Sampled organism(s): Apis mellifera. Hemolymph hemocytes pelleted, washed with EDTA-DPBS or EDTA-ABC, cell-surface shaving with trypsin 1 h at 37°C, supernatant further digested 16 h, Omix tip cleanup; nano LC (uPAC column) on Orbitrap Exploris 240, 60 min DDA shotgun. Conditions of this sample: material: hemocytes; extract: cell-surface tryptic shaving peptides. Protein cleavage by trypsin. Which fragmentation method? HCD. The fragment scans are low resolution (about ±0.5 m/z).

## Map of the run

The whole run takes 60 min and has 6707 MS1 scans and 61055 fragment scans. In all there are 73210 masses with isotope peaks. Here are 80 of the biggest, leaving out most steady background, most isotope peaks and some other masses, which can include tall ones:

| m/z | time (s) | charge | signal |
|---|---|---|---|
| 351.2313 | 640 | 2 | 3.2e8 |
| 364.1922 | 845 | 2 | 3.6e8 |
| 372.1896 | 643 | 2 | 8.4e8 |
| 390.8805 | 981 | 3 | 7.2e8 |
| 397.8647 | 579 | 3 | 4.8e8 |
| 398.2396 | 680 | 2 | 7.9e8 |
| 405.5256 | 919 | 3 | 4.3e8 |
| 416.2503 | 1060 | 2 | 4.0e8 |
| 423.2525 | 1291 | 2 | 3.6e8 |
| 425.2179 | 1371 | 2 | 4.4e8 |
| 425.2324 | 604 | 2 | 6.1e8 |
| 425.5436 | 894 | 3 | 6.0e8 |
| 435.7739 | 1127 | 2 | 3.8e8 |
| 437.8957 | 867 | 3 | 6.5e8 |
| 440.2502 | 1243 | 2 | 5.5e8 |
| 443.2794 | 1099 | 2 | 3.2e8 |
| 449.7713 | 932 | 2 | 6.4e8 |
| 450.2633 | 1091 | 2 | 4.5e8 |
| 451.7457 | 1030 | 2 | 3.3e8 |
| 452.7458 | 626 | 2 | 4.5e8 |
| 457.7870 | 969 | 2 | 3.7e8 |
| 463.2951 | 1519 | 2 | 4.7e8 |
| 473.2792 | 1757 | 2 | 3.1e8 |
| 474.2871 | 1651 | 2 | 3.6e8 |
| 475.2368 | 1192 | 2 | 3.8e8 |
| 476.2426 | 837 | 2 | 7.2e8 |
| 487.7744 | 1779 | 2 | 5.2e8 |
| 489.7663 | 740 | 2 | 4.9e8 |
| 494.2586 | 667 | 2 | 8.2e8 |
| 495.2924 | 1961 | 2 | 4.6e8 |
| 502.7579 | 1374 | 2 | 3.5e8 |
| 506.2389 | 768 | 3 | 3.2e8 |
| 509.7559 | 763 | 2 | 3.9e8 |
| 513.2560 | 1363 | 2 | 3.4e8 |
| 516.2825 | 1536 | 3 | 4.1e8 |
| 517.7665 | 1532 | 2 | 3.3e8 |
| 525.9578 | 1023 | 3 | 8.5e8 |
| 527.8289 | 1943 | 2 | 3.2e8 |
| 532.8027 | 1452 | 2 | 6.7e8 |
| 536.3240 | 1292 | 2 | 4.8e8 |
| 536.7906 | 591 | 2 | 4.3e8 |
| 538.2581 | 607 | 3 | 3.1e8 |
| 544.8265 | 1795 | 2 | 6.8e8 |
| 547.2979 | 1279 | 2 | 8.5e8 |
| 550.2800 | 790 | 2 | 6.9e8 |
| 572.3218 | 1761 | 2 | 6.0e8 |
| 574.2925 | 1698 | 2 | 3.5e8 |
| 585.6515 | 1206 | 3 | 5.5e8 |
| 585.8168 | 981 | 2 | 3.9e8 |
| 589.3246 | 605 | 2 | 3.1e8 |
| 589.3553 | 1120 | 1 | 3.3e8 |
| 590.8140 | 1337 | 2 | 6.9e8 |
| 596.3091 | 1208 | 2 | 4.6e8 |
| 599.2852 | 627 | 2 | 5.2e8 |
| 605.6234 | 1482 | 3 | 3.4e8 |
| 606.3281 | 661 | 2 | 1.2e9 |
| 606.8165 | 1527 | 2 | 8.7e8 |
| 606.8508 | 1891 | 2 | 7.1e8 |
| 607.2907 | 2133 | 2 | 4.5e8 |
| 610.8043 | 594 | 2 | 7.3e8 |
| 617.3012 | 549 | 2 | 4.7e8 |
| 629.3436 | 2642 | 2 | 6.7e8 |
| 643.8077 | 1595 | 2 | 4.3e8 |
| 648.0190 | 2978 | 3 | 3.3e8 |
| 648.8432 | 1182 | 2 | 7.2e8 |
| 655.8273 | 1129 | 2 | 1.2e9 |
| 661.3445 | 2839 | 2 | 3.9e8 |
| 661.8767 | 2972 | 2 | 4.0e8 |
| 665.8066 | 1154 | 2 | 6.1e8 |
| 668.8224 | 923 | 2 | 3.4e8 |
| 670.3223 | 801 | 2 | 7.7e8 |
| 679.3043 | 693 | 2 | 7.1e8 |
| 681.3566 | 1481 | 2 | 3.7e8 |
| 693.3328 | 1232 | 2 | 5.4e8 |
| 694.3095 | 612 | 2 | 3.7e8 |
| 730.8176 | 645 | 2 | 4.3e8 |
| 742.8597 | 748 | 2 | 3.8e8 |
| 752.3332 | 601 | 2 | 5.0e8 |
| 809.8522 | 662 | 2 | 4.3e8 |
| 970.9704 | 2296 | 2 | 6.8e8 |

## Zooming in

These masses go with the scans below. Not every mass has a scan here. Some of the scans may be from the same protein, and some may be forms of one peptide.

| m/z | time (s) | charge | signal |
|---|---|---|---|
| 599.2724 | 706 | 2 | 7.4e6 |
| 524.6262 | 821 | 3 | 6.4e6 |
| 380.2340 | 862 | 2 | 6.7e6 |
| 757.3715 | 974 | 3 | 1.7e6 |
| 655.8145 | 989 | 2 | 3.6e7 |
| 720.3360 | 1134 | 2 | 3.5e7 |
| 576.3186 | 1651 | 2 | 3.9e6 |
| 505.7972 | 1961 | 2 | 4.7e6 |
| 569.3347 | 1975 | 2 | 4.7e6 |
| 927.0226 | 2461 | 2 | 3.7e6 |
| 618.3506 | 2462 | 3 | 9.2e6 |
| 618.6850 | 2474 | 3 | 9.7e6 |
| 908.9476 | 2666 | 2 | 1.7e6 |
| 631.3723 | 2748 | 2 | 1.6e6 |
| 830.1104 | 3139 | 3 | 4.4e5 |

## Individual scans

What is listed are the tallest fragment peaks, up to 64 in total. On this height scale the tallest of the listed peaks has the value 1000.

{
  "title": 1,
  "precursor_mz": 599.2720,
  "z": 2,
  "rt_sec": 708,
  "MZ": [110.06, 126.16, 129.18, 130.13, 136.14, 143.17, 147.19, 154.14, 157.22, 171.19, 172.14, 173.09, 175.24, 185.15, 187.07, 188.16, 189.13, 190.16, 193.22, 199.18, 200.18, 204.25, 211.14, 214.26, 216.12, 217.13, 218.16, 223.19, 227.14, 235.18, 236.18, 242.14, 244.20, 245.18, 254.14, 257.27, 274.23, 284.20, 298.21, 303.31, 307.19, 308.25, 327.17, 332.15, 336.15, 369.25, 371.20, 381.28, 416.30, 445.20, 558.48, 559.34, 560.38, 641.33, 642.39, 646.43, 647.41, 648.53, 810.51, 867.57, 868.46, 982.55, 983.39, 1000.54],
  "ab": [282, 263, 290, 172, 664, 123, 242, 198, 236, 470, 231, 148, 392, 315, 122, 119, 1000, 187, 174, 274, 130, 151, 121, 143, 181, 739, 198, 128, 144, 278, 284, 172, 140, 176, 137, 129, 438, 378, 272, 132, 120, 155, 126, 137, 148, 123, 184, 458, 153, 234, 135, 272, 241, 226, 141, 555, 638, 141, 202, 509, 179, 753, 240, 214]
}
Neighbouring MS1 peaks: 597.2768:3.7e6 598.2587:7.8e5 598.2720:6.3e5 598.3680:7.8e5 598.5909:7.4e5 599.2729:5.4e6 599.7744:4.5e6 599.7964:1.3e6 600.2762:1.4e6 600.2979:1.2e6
Peak labels: 136.14: immonium Y | 157.22: y1-18 | 175.24: y1 | 189.13: a2 | 199.18: b2-18 | 217.13: b2 | 274.23: y2 | 332.15: b3 | 371.20: b4-18 | 559.34: y5 | 646.43: y6
Top hit: SEDGYSGVEVR
Certainty: 99%

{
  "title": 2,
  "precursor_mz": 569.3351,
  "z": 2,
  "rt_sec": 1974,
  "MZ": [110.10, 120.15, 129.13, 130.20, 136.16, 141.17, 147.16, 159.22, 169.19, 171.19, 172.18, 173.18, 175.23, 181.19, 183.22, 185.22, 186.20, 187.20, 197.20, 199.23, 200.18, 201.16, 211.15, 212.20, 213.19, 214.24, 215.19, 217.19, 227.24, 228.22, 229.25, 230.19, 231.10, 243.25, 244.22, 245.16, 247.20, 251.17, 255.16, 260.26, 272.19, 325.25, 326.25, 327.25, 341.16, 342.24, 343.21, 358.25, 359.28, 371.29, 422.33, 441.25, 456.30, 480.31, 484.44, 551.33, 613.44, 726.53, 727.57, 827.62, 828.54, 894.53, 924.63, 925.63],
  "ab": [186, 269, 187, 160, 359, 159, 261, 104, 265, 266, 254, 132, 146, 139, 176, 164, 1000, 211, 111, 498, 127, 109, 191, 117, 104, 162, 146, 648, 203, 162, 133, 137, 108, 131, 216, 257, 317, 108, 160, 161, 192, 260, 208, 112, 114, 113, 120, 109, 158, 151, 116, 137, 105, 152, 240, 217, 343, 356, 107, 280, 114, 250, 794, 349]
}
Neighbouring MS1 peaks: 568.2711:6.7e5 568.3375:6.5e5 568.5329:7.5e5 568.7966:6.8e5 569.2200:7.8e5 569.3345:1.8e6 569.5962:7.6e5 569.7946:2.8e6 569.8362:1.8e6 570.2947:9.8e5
Peak labels: 175.23: y1 | 186.20: a2 | 197.20: b2-17 | 214.24: b2 | 255.16: y2-17 | 272.19: y2 | 371.29: y3 | 484.44: y4 | 613.44: y5 | 726.53: y6 | 727.57: y6 iso1 | 827.62: y7 | 828.54: y7 iso1 | 924.63: y8 | 925.63: y8 iso1
Top hit: NVPTIELVPR
Certainty: 99%

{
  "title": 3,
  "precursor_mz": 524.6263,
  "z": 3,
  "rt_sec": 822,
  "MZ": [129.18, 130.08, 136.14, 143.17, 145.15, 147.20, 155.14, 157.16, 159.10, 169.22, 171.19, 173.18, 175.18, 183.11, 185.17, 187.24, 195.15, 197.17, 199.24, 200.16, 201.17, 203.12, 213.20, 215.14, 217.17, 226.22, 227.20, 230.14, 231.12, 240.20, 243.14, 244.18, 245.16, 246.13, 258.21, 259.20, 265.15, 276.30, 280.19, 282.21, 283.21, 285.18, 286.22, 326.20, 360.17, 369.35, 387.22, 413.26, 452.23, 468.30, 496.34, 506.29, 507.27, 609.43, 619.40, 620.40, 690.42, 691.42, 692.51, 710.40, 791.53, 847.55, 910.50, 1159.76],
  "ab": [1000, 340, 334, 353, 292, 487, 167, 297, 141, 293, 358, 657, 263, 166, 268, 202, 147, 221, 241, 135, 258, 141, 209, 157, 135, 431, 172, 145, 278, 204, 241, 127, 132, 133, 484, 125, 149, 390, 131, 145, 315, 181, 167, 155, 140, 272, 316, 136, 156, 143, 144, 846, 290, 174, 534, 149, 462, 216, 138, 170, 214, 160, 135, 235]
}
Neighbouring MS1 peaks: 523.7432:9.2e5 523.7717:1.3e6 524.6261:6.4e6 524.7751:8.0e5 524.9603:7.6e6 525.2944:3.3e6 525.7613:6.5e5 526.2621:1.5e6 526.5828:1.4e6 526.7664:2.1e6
Peak labels: 129.18: y1-18 | 143.17: a2 | 147.20: y1 | 171.19: b2 | 203.12: y3^2 | 258.21: y2-18 | 276.30: y2 | 285.18: b3 | 387.22: y3-18 or y7-18^2 | 413.26: b4 | 468.30: b10-18^2 or y13^3 | 506.29: y4 | 507.27: y4 iso1 | 609.43: b6 | 619.40: y5 | 620.40: y5 iso1 | 690.42: y6 | 691.42: y6 iso1 | 710.40: b7 | 791.53: y7 | 1159.76: y11
Top hit: IGNKPVTATAITEEK
Certainty: 99%

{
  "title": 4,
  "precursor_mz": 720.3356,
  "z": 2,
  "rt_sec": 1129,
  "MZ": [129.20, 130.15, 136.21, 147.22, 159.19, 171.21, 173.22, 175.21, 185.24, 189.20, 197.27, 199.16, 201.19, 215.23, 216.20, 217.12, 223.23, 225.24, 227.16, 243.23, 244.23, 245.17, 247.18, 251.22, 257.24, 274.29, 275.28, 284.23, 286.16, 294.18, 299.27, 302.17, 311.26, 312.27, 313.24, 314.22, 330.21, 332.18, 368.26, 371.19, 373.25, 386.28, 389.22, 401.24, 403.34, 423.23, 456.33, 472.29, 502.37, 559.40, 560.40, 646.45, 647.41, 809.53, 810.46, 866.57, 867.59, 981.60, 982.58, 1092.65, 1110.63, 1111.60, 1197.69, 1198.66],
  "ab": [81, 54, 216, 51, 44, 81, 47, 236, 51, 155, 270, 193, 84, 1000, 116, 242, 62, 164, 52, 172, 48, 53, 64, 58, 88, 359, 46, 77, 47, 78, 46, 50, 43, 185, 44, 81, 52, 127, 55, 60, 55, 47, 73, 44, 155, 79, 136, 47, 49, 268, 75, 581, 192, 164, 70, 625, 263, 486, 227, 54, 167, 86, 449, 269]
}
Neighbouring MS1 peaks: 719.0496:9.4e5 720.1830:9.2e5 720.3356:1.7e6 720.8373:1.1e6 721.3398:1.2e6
Relative to scan 1, this peptide measures about 242.13 Da heavier. Recurring here: scan 1's y1, y2, y5 and y6.
Peak labels: 136.21: immonium Y | 175.21: y1 | 215.23: a2 | 225.24: b2-18 | 243.23: b2 | 257.24: y2-17 | 274.29: y2 | 302.17: a3 | 312.27: b3-18 | 330.21: b3 | 386.28: y3-17 | 403.34: y3 | 502.37: y4 | 559.40: y5 | 560.40: y5 iso1 | 646.45: y6 | 647.41: y6 iso1 | 809.53: y7 | 810.46: y7 iso1 | 866.57: y8 | 867.59: y8 iso1 | 981.60: y9 | 982.58: y9 iso1 | 1092.65: y10-18 | 1110.63: y10 | 1111.60: y10 iso1 | 1197.69: y11 | 1198.66: y11 iso1
Top hit: ELSEDGYSGVEVR
Certainty: 99%

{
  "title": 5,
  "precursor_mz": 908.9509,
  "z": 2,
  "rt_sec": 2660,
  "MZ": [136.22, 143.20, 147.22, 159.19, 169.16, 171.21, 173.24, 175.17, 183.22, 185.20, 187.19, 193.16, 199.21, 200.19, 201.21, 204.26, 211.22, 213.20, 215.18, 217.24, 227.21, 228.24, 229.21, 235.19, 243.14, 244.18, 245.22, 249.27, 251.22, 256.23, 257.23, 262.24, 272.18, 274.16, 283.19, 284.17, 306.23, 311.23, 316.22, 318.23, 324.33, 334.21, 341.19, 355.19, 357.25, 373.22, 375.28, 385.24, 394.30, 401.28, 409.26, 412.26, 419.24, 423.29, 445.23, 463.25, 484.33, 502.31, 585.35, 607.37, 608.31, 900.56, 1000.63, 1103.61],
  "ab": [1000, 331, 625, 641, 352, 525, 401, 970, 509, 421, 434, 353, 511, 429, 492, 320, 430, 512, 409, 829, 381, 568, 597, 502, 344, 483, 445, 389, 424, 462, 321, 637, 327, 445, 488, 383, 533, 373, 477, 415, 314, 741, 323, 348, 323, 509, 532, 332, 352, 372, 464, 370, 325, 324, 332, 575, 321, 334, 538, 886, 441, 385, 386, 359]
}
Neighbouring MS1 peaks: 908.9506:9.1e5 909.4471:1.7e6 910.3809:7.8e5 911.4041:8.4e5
Peak labels: 147.22: y1 | 262.24: y2 | 274.16: b3 | 355.19: b4-18 | 373.22: b4 | 409.26: y3 | 502.31: b5 | 1103.61: y9
Top hit: GSEVEVLHLDESIFDK
Certainty: 90%

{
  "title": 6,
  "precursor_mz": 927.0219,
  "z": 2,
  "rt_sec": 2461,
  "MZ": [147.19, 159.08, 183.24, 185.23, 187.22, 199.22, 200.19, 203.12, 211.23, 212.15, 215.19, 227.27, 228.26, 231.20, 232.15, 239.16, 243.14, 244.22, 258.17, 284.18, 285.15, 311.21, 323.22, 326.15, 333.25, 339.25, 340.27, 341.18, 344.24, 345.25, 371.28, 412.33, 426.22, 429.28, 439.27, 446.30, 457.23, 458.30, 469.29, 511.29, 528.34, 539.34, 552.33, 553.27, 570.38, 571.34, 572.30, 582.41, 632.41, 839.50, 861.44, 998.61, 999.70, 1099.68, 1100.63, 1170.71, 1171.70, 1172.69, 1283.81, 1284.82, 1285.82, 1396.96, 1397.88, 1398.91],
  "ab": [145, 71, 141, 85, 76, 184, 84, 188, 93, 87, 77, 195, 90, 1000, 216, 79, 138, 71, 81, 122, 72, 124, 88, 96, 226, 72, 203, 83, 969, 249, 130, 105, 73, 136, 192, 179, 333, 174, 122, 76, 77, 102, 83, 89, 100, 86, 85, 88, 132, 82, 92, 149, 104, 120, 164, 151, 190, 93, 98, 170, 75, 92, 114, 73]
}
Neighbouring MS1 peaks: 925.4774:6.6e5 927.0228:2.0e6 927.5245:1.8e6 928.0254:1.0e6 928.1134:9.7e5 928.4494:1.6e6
Peak labels: 147.19: y1 | 203.12: a2 | 231.20: b2 | 258.17: y2-18 | 326.15: b3-18 | 333.25: y3 | 344.24: b3 | 429.28: y4-17 or a4 | 439.27: b4-18 | 446.30: y4 | 457.23: b4 | 528.34: y5-17 | 552.33: b5-18 | 570.38: b5 | 632.41: y6 | 861.44: y8 | 998.61: y9 | 999.70: y9 iso1 | 1099.68: y10 | 1170.71: y11 | 1283.81: y12 | 1396.96: y13
Top hit: TEIILLATHTQSVLGEK
Certainty: 99%

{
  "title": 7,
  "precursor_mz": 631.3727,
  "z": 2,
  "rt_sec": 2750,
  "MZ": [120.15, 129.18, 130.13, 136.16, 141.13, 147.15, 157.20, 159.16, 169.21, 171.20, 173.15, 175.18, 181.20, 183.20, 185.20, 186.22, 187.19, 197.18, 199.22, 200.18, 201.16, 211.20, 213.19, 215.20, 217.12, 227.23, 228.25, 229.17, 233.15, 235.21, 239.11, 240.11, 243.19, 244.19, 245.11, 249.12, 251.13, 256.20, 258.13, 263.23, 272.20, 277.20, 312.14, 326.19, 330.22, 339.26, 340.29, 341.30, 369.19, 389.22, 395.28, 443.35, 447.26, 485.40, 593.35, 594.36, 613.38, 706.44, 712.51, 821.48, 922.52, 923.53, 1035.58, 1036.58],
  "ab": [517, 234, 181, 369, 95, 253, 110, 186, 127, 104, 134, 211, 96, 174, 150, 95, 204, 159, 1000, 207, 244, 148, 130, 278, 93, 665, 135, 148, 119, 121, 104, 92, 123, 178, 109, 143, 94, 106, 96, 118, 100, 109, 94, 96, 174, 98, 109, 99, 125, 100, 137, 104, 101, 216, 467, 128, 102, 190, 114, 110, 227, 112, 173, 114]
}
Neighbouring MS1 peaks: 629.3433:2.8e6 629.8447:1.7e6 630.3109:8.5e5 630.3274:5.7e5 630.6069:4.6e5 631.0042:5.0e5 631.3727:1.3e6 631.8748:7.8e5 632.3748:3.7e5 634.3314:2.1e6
Peak labels: 120.15: immonium F | 129.18: y1-18 | 147.15: y1 | 199.22: a2 | 227.23: b2 | 340.29: b3 | 395.28: y3 | 593.35: y5 | 594.36: y5 iso1 | 706.44: y6 | 821.48: y7 | 922.52: y8 | 923.53: y8 iso1 | 1035.58: y9 | 1036.58: y9 iso1
Top hit: ILLTDLPTFTK
Certainty: 99%

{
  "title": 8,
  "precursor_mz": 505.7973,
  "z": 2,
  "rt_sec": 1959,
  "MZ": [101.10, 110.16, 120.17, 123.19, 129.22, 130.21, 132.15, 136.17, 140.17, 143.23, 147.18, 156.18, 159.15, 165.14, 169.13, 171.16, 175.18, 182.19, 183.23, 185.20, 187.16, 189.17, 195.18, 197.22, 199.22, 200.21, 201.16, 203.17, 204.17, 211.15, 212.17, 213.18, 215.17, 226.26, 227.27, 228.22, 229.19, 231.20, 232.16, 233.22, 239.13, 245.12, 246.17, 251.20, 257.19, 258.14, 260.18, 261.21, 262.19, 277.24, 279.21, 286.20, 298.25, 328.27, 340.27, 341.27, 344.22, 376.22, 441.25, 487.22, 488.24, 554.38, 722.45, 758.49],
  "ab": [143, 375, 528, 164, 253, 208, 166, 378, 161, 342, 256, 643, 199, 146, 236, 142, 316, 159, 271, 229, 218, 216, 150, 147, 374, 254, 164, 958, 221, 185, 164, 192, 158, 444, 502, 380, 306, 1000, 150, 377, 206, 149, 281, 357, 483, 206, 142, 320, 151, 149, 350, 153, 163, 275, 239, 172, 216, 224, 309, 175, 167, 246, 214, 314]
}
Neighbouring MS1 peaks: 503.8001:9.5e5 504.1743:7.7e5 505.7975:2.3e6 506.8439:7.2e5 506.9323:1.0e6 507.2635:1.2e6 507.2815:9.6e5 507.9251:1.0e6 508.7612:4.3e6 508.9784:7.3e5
Compared with scan 6, this peptide measures about 842.45 Da lighter. Recurring here: that scan's b2 and b3. Shifted by that mass: scan 6's y9 to 156.18 (y1 here), y10 to 257.19 (y2 here), y11 to 328.27 (y3 here), y12 to 441.25 (y4 here), y13 to 554.38 (y5 here).
Peak labels: 110.16: immonium H | 156.18: y1 | 203.17: a2 | 213.18: b2-18 | 231.20: b2 | 257.19: y2 | 328.27: y3 | 344.22: b3 | 441.25: y4 | 554.38: y5
Top hit: TEIILLATH
Certainty: 99%

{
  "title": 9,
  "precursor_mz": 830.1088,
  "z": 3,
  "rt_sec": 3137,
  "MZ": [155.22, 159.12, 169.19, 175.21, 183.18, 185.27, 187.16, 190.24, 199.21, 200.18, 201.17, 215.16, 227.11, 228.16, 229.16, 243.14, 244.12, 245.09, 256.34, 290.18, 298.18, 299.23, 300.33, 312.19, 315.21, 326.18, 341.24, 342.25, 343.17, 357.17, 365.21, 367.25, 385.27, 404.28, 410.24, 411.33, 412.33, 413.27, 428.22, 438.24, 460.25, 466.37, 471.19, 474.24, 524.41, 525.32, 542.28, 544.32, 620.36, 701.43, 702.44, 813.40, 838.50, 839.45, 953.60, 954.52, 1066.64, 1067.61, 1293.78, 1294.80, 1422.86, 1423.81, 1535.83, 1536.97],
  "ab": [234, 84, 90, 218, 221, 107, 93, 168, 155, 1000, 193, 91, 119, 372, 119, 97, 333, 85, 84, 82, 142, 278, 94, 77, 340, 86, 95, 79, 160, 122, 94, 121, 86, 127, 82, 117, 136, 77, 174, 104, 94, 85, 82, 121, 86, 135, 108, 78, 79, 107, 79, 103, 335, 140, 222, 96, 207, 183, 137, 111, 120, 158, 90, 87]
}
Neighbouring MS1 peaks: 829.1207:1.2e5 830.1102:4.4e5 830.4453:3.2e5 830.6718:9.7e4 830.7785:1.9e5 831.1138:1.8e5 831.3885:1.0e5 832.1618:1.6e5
Peak labels: 175.21: y1 | 200.18: a2 | 228.16: b2 | 290.18: y2 | 315.21: a3 | 326.18: b3-17 | 343.17: b3 | 385.27: y3-18 | 471.19: b4 | 474.24: y4 | 524.41: b5-18 | 525.32: b5-17 | 542.28: b5 | 701.43: y6 | 838.50: y7 | 839.45: y7 iso1 | 953.60: y8 or b9 | 1066.64: y9 or b10 | 1293.78: y11 | 1294.80: y11 iso1 | 1422.86: b13 or y12 | 1535.83: y13 or b14
Top hit: NIDQAILNALENIIDHNIAIDR
Certainty: 99%

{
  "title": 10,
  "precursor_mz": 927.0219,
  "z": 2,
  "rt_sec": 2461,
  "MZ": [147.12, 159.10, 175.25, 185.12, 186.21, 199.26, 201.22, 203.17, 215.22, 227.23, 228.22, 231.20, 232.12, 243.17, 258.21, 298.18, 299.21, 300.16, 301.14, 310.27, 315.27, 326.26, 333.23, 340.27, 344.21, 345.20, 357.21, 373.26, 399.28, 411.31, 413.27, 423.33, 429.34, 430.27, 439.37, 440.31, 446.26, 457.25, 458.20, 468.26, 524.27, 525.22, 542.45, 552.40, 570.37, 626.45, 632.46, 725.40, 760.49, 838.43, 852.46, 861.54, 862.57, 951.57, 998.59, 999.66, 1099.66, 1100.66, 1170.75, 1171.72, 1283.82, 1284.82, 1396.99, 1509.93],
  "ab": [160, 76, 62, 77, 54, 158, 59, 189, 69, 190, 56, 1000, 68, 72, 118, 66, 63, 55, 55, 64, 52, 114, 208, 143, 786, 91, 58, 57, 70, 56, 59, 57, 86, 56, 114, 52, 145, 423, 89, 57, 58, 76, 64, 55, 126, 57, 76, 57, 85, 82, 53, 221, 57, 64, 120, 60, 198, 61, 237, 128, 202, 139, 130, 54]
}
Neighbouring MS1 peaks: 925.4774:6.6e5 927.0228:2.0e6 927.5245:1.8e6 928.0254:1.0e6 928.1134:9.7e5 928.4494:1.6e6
The same precursor as scan 6 and at about the same time. Recurring here: scan 6's y4, y6, y8, y9, y10, y11, y12 and y13.
Peak labels: 147.12: y1 | 203.17: a2 | 231.20: b2 | 258.21: y2-18 | 315.27: y3-18 | 326.26: b3-18 | 333.23: y3 | 344.21: b3 | 429.34: a4 or y4-17 | 439.37: b4-18 | 446.26: y4 | 457.25: b4 | 458.20: b4 iso1 | 542.45: a5 | 552.40: b5-18 | 570.37: b5 | 632.46: y6 | 760.49: y7 | 861.54: y8 | 862.57: y8 iso1 | 998.59: y9 | 999.66: y9 iso1 | 1099.66: y10 | 1100.66: y10 iso1 | 1170.75: y11 | 1171.72: y11 iso1 | 1283.82: y12 | 1284.82: y12 iso1 | 1396.99: y13 | 1509.93: y14
Top hit: TEIILLATHTQSVLGEK
Certainty: 99%

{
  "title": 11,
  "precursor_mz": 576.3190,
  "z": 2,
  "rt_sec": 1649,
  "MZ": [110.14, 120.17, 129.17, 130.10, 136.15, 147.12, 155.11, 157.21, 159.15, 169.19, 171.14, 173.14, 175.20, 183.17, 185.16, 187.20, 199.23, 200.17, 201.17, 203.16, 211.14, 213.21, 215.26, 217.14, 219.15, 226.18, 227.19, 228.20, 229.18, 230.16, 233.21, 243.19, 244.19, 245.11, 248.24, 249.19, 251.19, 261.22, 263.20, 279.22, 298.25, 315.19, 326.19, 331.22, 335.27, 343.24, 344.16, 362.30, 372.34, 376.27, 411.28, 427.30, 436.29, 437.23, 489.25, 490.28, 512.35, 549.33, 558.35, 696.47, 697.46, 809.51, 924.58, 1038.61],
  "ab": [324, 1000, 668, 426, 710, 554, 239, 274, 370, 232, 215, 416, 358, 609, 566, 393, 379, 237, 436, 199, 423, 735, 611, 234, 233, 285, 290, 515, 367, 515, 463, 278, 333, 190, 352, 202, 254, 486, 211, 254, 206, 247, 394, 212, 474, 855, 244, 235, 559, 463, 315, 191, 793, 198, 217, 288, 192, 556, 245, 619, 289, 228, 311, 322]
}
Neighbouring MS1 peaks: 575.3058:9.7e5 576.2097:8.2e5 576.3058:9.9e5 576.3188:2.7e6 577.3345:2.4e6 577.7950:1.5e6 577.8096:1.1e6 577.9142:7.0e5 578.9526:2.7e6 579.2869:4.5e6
Peak labels: 120.17: immonium F | 129.17: y1-18 | 147.12: y1 | 211.14: b2-17 | 228.20: b2 | 248.24: y2 | 315.19: a3 | 326.19: b3-17 | 335.27: y3 | 343.24: b3 | 436.29: y4 | 437.23: y4 iso1 | 549.33: y5 | 696.47: y6 | 697.46: y6 iso1 | 809.51: y7 | 924.58: y8 | 1038.61: y9
Top hit: INDLFITSTK
Certainty: 99%

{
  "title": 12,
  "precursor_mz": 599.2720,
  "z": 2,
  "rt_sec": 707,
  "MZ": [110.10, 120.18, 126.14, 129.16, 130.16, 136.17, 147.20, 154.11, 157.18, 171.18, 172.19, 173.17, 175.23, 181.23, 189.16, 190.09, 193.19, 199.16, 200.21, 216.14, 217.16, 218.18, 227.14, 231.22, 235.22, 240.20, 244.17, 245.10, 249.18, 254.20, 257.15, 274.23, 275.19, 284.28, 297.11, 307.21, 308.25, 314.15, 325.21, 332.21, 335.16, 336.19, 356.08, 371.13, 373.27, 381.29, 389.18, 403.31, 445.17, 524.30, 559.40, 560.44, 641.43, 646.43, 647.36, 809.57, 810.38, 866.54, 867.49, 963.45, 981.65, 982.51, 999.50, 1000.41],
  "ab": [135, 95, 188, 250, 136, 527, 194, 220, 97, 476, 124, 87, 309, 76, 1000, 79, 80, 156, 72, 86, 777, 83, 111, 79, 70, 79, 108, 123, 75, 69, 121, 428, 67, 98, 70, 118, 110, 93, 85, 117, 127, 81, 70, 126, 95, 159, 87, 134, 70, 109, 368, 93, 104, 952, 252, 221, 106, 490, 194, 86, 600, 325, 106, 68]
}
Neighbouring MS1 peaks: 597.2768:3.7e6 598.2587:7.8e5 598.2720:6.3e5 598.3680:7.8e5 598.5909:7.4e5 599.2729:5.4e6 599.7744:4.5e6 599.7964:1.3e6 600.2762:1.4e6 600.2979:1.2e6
The same precursor as scan 1 and at about the same time. The peaks in common include scan 1's b2, b3, y1, y2, y5 and y6.
Peak labels: 136.17: immonium Y | 157.18: y1-18 | 175.23: y1 | 189.16: a2 | 199.16: b2-18 | 217.16: b2 | 274.23: y2 | 314.15: b3-18 | 332.21: b3 | 371.13: b4-18 | 389.18: b4 | 403.31: y3 | 524.30: a5 | 559.40: y5 | 560.44: y5 iso1 | 646.43: y6 | 647.36: y6 iso1 | 809.57: y7 | 810.38: y7 iso1 | 866.54: y8 | 867.49: y8 iso1 | 981.65: y9 | 982.51: y9 iso1
Top hit: SEDGYSGVEVR
Certainty: 99%

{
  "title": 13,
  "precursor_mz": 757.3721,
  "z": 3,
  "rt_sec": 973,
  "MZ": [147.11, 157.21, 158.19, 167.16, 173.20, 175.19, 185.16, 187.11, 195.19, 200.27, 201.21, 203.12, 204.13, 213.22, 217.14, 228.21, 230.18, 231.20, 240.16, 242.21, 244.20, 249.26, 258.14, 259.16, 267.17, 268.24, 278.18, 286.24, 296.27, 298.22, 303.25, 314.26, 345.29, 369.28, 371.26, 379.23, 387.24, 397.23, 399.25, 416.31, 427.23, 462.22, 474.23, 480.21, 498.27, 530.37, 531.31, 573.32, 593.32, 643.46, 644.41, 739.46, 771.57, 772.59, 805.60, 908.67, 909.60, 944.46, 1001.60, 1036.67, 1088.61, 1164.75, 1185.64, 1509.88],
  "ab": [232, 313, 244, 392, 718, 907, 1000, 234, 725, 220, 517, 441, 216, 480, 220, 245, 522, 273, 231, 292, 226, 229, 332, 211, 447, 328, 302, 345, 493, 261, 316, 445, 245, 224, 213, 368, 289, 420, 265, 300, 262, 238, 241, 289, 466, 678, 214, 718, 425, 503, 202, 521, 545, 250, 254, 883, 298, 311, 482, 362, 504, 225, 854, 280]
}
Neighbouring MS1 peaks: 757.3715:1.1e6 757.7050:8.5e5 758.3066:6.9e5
Peak labels: 157.21: y1-18 | 175.19: y1 | 203.12: a2 | 217.14: b4^2 | 303.25: y2 | 399.25: y3-17 | 416.31: y3 | 480.21: b9-18^2 | 530.37: y4 | 531.31: y4 iso1 | 643.46: y5 | 644.41: y5 iso1 | 771.57: y6 | 772.59: y6 iso1 | 908.67: y7 | 909.60: y7 iso1 | 1036.67: y8 | 1164.75: y9 | 1509.88: y12
Top hit: ETTTTQVSEEQQHQINLQR
Certainty: 99%

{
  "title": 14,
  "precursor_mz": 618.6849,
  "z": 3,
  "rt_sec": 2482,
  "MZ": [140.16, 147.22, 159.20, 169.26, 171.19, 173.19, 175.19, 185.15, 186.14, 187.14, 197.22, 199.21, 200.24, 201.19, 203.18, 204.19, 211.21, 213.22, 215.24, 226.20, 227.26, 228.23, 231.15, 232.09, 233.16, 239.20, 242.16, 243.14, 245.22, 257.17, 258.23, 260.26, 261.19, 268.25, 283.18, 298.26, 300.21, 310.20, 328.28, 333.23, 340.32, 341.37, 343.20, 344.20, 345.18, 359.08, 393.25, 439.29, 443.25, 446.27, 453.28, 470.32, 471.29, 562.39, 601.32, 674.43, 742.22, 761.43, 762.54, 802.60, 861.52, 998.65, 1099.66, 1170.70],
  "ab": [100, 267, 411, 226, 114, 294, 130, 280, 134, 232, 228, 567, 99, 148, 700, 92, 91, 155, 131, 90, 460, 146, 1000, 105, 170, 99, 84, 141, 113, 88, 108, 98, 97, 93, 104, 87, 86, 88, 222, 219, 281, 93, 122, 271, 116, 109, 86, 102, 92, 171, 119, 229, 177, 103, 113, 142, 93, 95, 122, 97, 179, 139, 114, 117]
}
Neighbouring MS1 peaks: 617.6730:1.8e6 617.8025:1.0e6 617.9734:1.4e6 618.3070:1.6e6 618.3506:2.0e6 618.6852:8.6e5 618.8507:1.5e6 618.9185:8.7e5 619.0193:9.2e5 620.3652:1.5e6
Peak labels: 147.22: y1 | 203.18: a2 | 231.15: b2 | 258.23: y2-18 | 333.23: y3 | 344.20: b3 | 439.29: b4-18 | 446.27: y4 | 861.52: y8 | 998.65: y9 | 1099.66: y10 | 1170.70: y11
Top hit: TEIILLATHTQSVLGEK picked at isotope +1
Certainty: 99%

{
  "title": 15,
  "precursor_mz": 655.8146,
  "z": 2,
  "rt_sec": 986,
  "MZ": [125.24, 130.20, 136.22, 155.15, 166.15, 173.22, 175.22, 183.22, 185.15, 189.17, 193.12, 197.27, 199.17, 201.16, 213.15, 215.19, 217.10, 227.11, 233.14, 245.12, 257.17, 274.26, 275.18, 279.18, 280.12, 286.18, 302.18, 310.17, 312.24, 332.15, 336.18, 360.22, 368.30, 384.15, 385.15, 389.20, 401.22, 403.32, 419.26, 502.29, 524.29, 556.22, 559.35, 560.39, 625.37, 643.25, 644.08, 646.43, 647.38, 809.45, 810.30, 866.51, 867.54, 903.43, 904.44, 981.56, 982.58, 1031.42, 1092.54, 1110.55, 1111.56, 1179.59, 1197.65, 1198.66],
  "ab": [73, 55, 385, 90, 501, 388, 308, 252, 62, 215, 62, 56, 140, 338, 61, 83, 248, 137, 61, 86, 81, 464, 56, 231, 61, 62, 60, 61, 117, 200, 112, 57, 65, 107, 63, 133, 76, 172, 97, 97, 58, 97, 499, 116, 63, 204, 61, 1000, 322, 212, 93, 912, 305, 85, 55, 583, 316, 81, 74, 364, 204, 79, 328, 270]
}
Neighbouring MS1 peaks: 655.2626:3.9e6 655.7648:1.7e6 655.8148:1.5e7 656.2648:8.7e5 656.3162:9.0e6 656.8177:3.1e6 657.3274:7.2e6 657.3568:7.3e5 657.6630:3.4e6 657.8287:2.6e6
Against scan 1, the neutral mass is about 113.09 Da heavier. Shared peaks include that scan's y1, y2, y5 and y6.
Peak labels: 136.22: immonium Y | 173.22: a2 | 175.22: y1 | 183.22: b2-18 | 201.16: b2 | 257.17: y2-17 | 274.26: y2 | 302.18: a3 | 312.24: b3-18 | 403.32: y3 | 502.29: b5 or y4 | 559.35: y5 | 560.39: y5 iso1 | 646.43: y6 | 809.45: y7 or b8 | 866.51: y8 | 867.54: y8 iso1 | 981.56: y9 | 982.58: y9 iso1 | 1092.54: y10-18 | 1110.55: y10 | 1111.56: y10 iso1 | 1179.59: y11-18 | 1197.65: y11 | 1198.66: y11 iso1
Top hit: LSEDGYSGVEVR
Certainty: 99%

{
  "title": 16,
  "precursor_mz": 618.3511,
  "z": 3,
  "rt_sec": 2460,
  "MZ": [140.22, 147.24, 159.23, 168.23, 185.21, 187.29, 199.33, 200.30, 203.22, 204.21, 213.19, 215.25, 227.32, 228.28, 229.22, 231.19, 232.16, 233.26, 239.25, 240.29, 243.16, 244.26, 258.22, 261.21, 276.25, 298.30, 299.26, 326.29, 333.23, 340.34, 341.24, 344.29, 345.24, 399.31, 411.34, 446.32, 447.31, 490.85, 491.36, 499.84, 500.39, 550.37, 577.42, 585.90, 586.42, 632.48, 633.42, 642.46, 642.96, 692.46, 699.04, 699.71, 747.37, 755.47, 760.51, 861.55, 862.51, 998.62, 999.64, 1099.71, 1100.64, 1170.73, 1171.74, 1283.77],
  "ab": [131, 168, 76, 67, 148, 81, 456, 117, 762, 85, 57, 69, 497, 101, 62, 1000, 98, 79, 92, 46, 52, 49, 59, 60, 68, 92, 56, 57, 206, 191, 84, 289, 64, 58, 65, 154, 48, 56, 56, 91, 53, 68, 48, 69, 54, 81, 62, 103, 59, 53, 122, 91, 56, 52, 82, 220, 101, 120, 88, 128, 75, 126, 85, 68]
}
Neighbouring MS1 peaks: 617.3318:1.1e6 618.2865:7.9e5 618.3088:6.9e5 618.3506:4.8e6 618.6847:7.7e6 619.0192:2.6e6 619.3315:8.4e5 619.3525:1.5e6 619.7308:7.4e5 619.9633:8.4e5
The same neutral mass as scan 6, at another charge and at about the same time. Recurring here: scan 6's y3, y4, y6, y8, y9, y10, y11 and y12.
Peak labels: 147.24: y1 | 203.22: a2 | 213.19: b2-18 | 231.19: b2 | 258.22: y2-18 | 276.25: y2 | 326.29: b3-18 | 333.23: y3 | 344.29: b3 | 446.32: y4 | 447.31: y4 iso1 | 490.85: y9-18^2 | 499.84: y9^2 | 550.37: y10^2 | 585.90: y11^2 | 632.48: y6 | 642.46: y12^2 | 699.04: y13^2 | 755.47: y14^2 | 760.51: y7 | 861.55: y8 | 862.51: y8 iso1 | 998.62: y9 | 999.64: y9 iso1 | 1099.71: y10 | 1100.64: y10 iso1 | 1170.73: y11 | 1171.74: y11 iso1 | 1283.77: y12
Top hit: TEIILLATHTQSVLGEK
Certainty: 99%

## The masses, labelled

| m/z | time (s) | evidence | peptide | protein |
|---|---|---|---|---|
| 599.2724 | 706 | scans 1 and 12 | SEDGYSGVEVR | 40S ribosomal protein S3 (A0A7M7TFN6) |
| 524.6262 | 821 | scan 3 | IGNKPVTATAITEEK | Uncharacterized protein LOC100578631 (A0A7M7H355) |
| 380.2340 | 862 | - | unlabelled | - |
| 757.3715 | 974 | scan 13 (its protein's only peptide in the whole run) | ETTTTQVSEEQQHQINLQR | Condensin complex subunit 3 (A0A7M7LNB4) (rests on one peptide) |
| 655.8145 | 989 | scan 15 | LSEDGYSGVEVR | 40S ribosomal protein S3 (A0A7M7TFN6) |
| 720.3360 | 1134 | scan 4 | ELSEDGYSGVEVR | 40S ribosomal protein S3 (A0A7M7TFN6) |
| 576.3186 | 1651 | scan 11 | INDLFITSTK | Uncharacterized protein LOC100578631 (A0A7M7H355) |
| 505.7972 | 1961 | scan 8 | TEIILLATH | 40S ribosomal protein S3 (A0A7M7TFN6) |
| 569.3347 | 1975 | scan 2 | NVPTIELVPR | Uncharacterized protein LOC100578631 (A0A7M7H355) |
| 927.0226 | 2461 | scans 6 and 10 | TEIILLATHTQSVLGEK | 40S ribosomal protein S3 (A0A7M7TFN6) |
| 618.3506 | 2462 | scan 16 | TEIILLATHTQSVLGEK | 40S ribosomal protein S3 (A0A7M7TFN6) |
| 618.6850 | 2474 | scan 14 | TEIILLATHTQSVLGEK picked at isotope +1 | 40S ribosomal protein S3 (A0A7M7TFN6) |
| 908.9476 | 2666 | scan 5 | GSEVEVLHLDESIFDK | Uncharacterized protein LOC100578631 (A0A7M7H355) |
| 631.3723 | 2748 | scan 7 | ILLTDLPTFTK | Uncharacterized protein LOC100578631 (A0A7M7H355) |
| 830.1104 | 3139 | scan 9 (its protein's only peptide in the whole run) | NIDQAILNALENIIDHNIAIDR | Small ribosomal subunit protein mS26 (A0A7M7G2K2) (rests on one peptide) |

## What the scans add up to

- Scans 1, 4, 6, 8, 10, 12, 14, 15 and 16: 5 peptides of 40S ribosomal protein S3 (551330, A0A7M7TFN6). These scans cover residues 29-41 and 47-63 of its 242 residues.
- Scans 2, 3, 5, 7 and 11: 5 peptides of Uncharacterized protein LOC100578631 (100578631, A0A7M7H355). These scans cover residues 507-522, 549-559, 572-581, 610-624 and 711-720 of its 878 residues.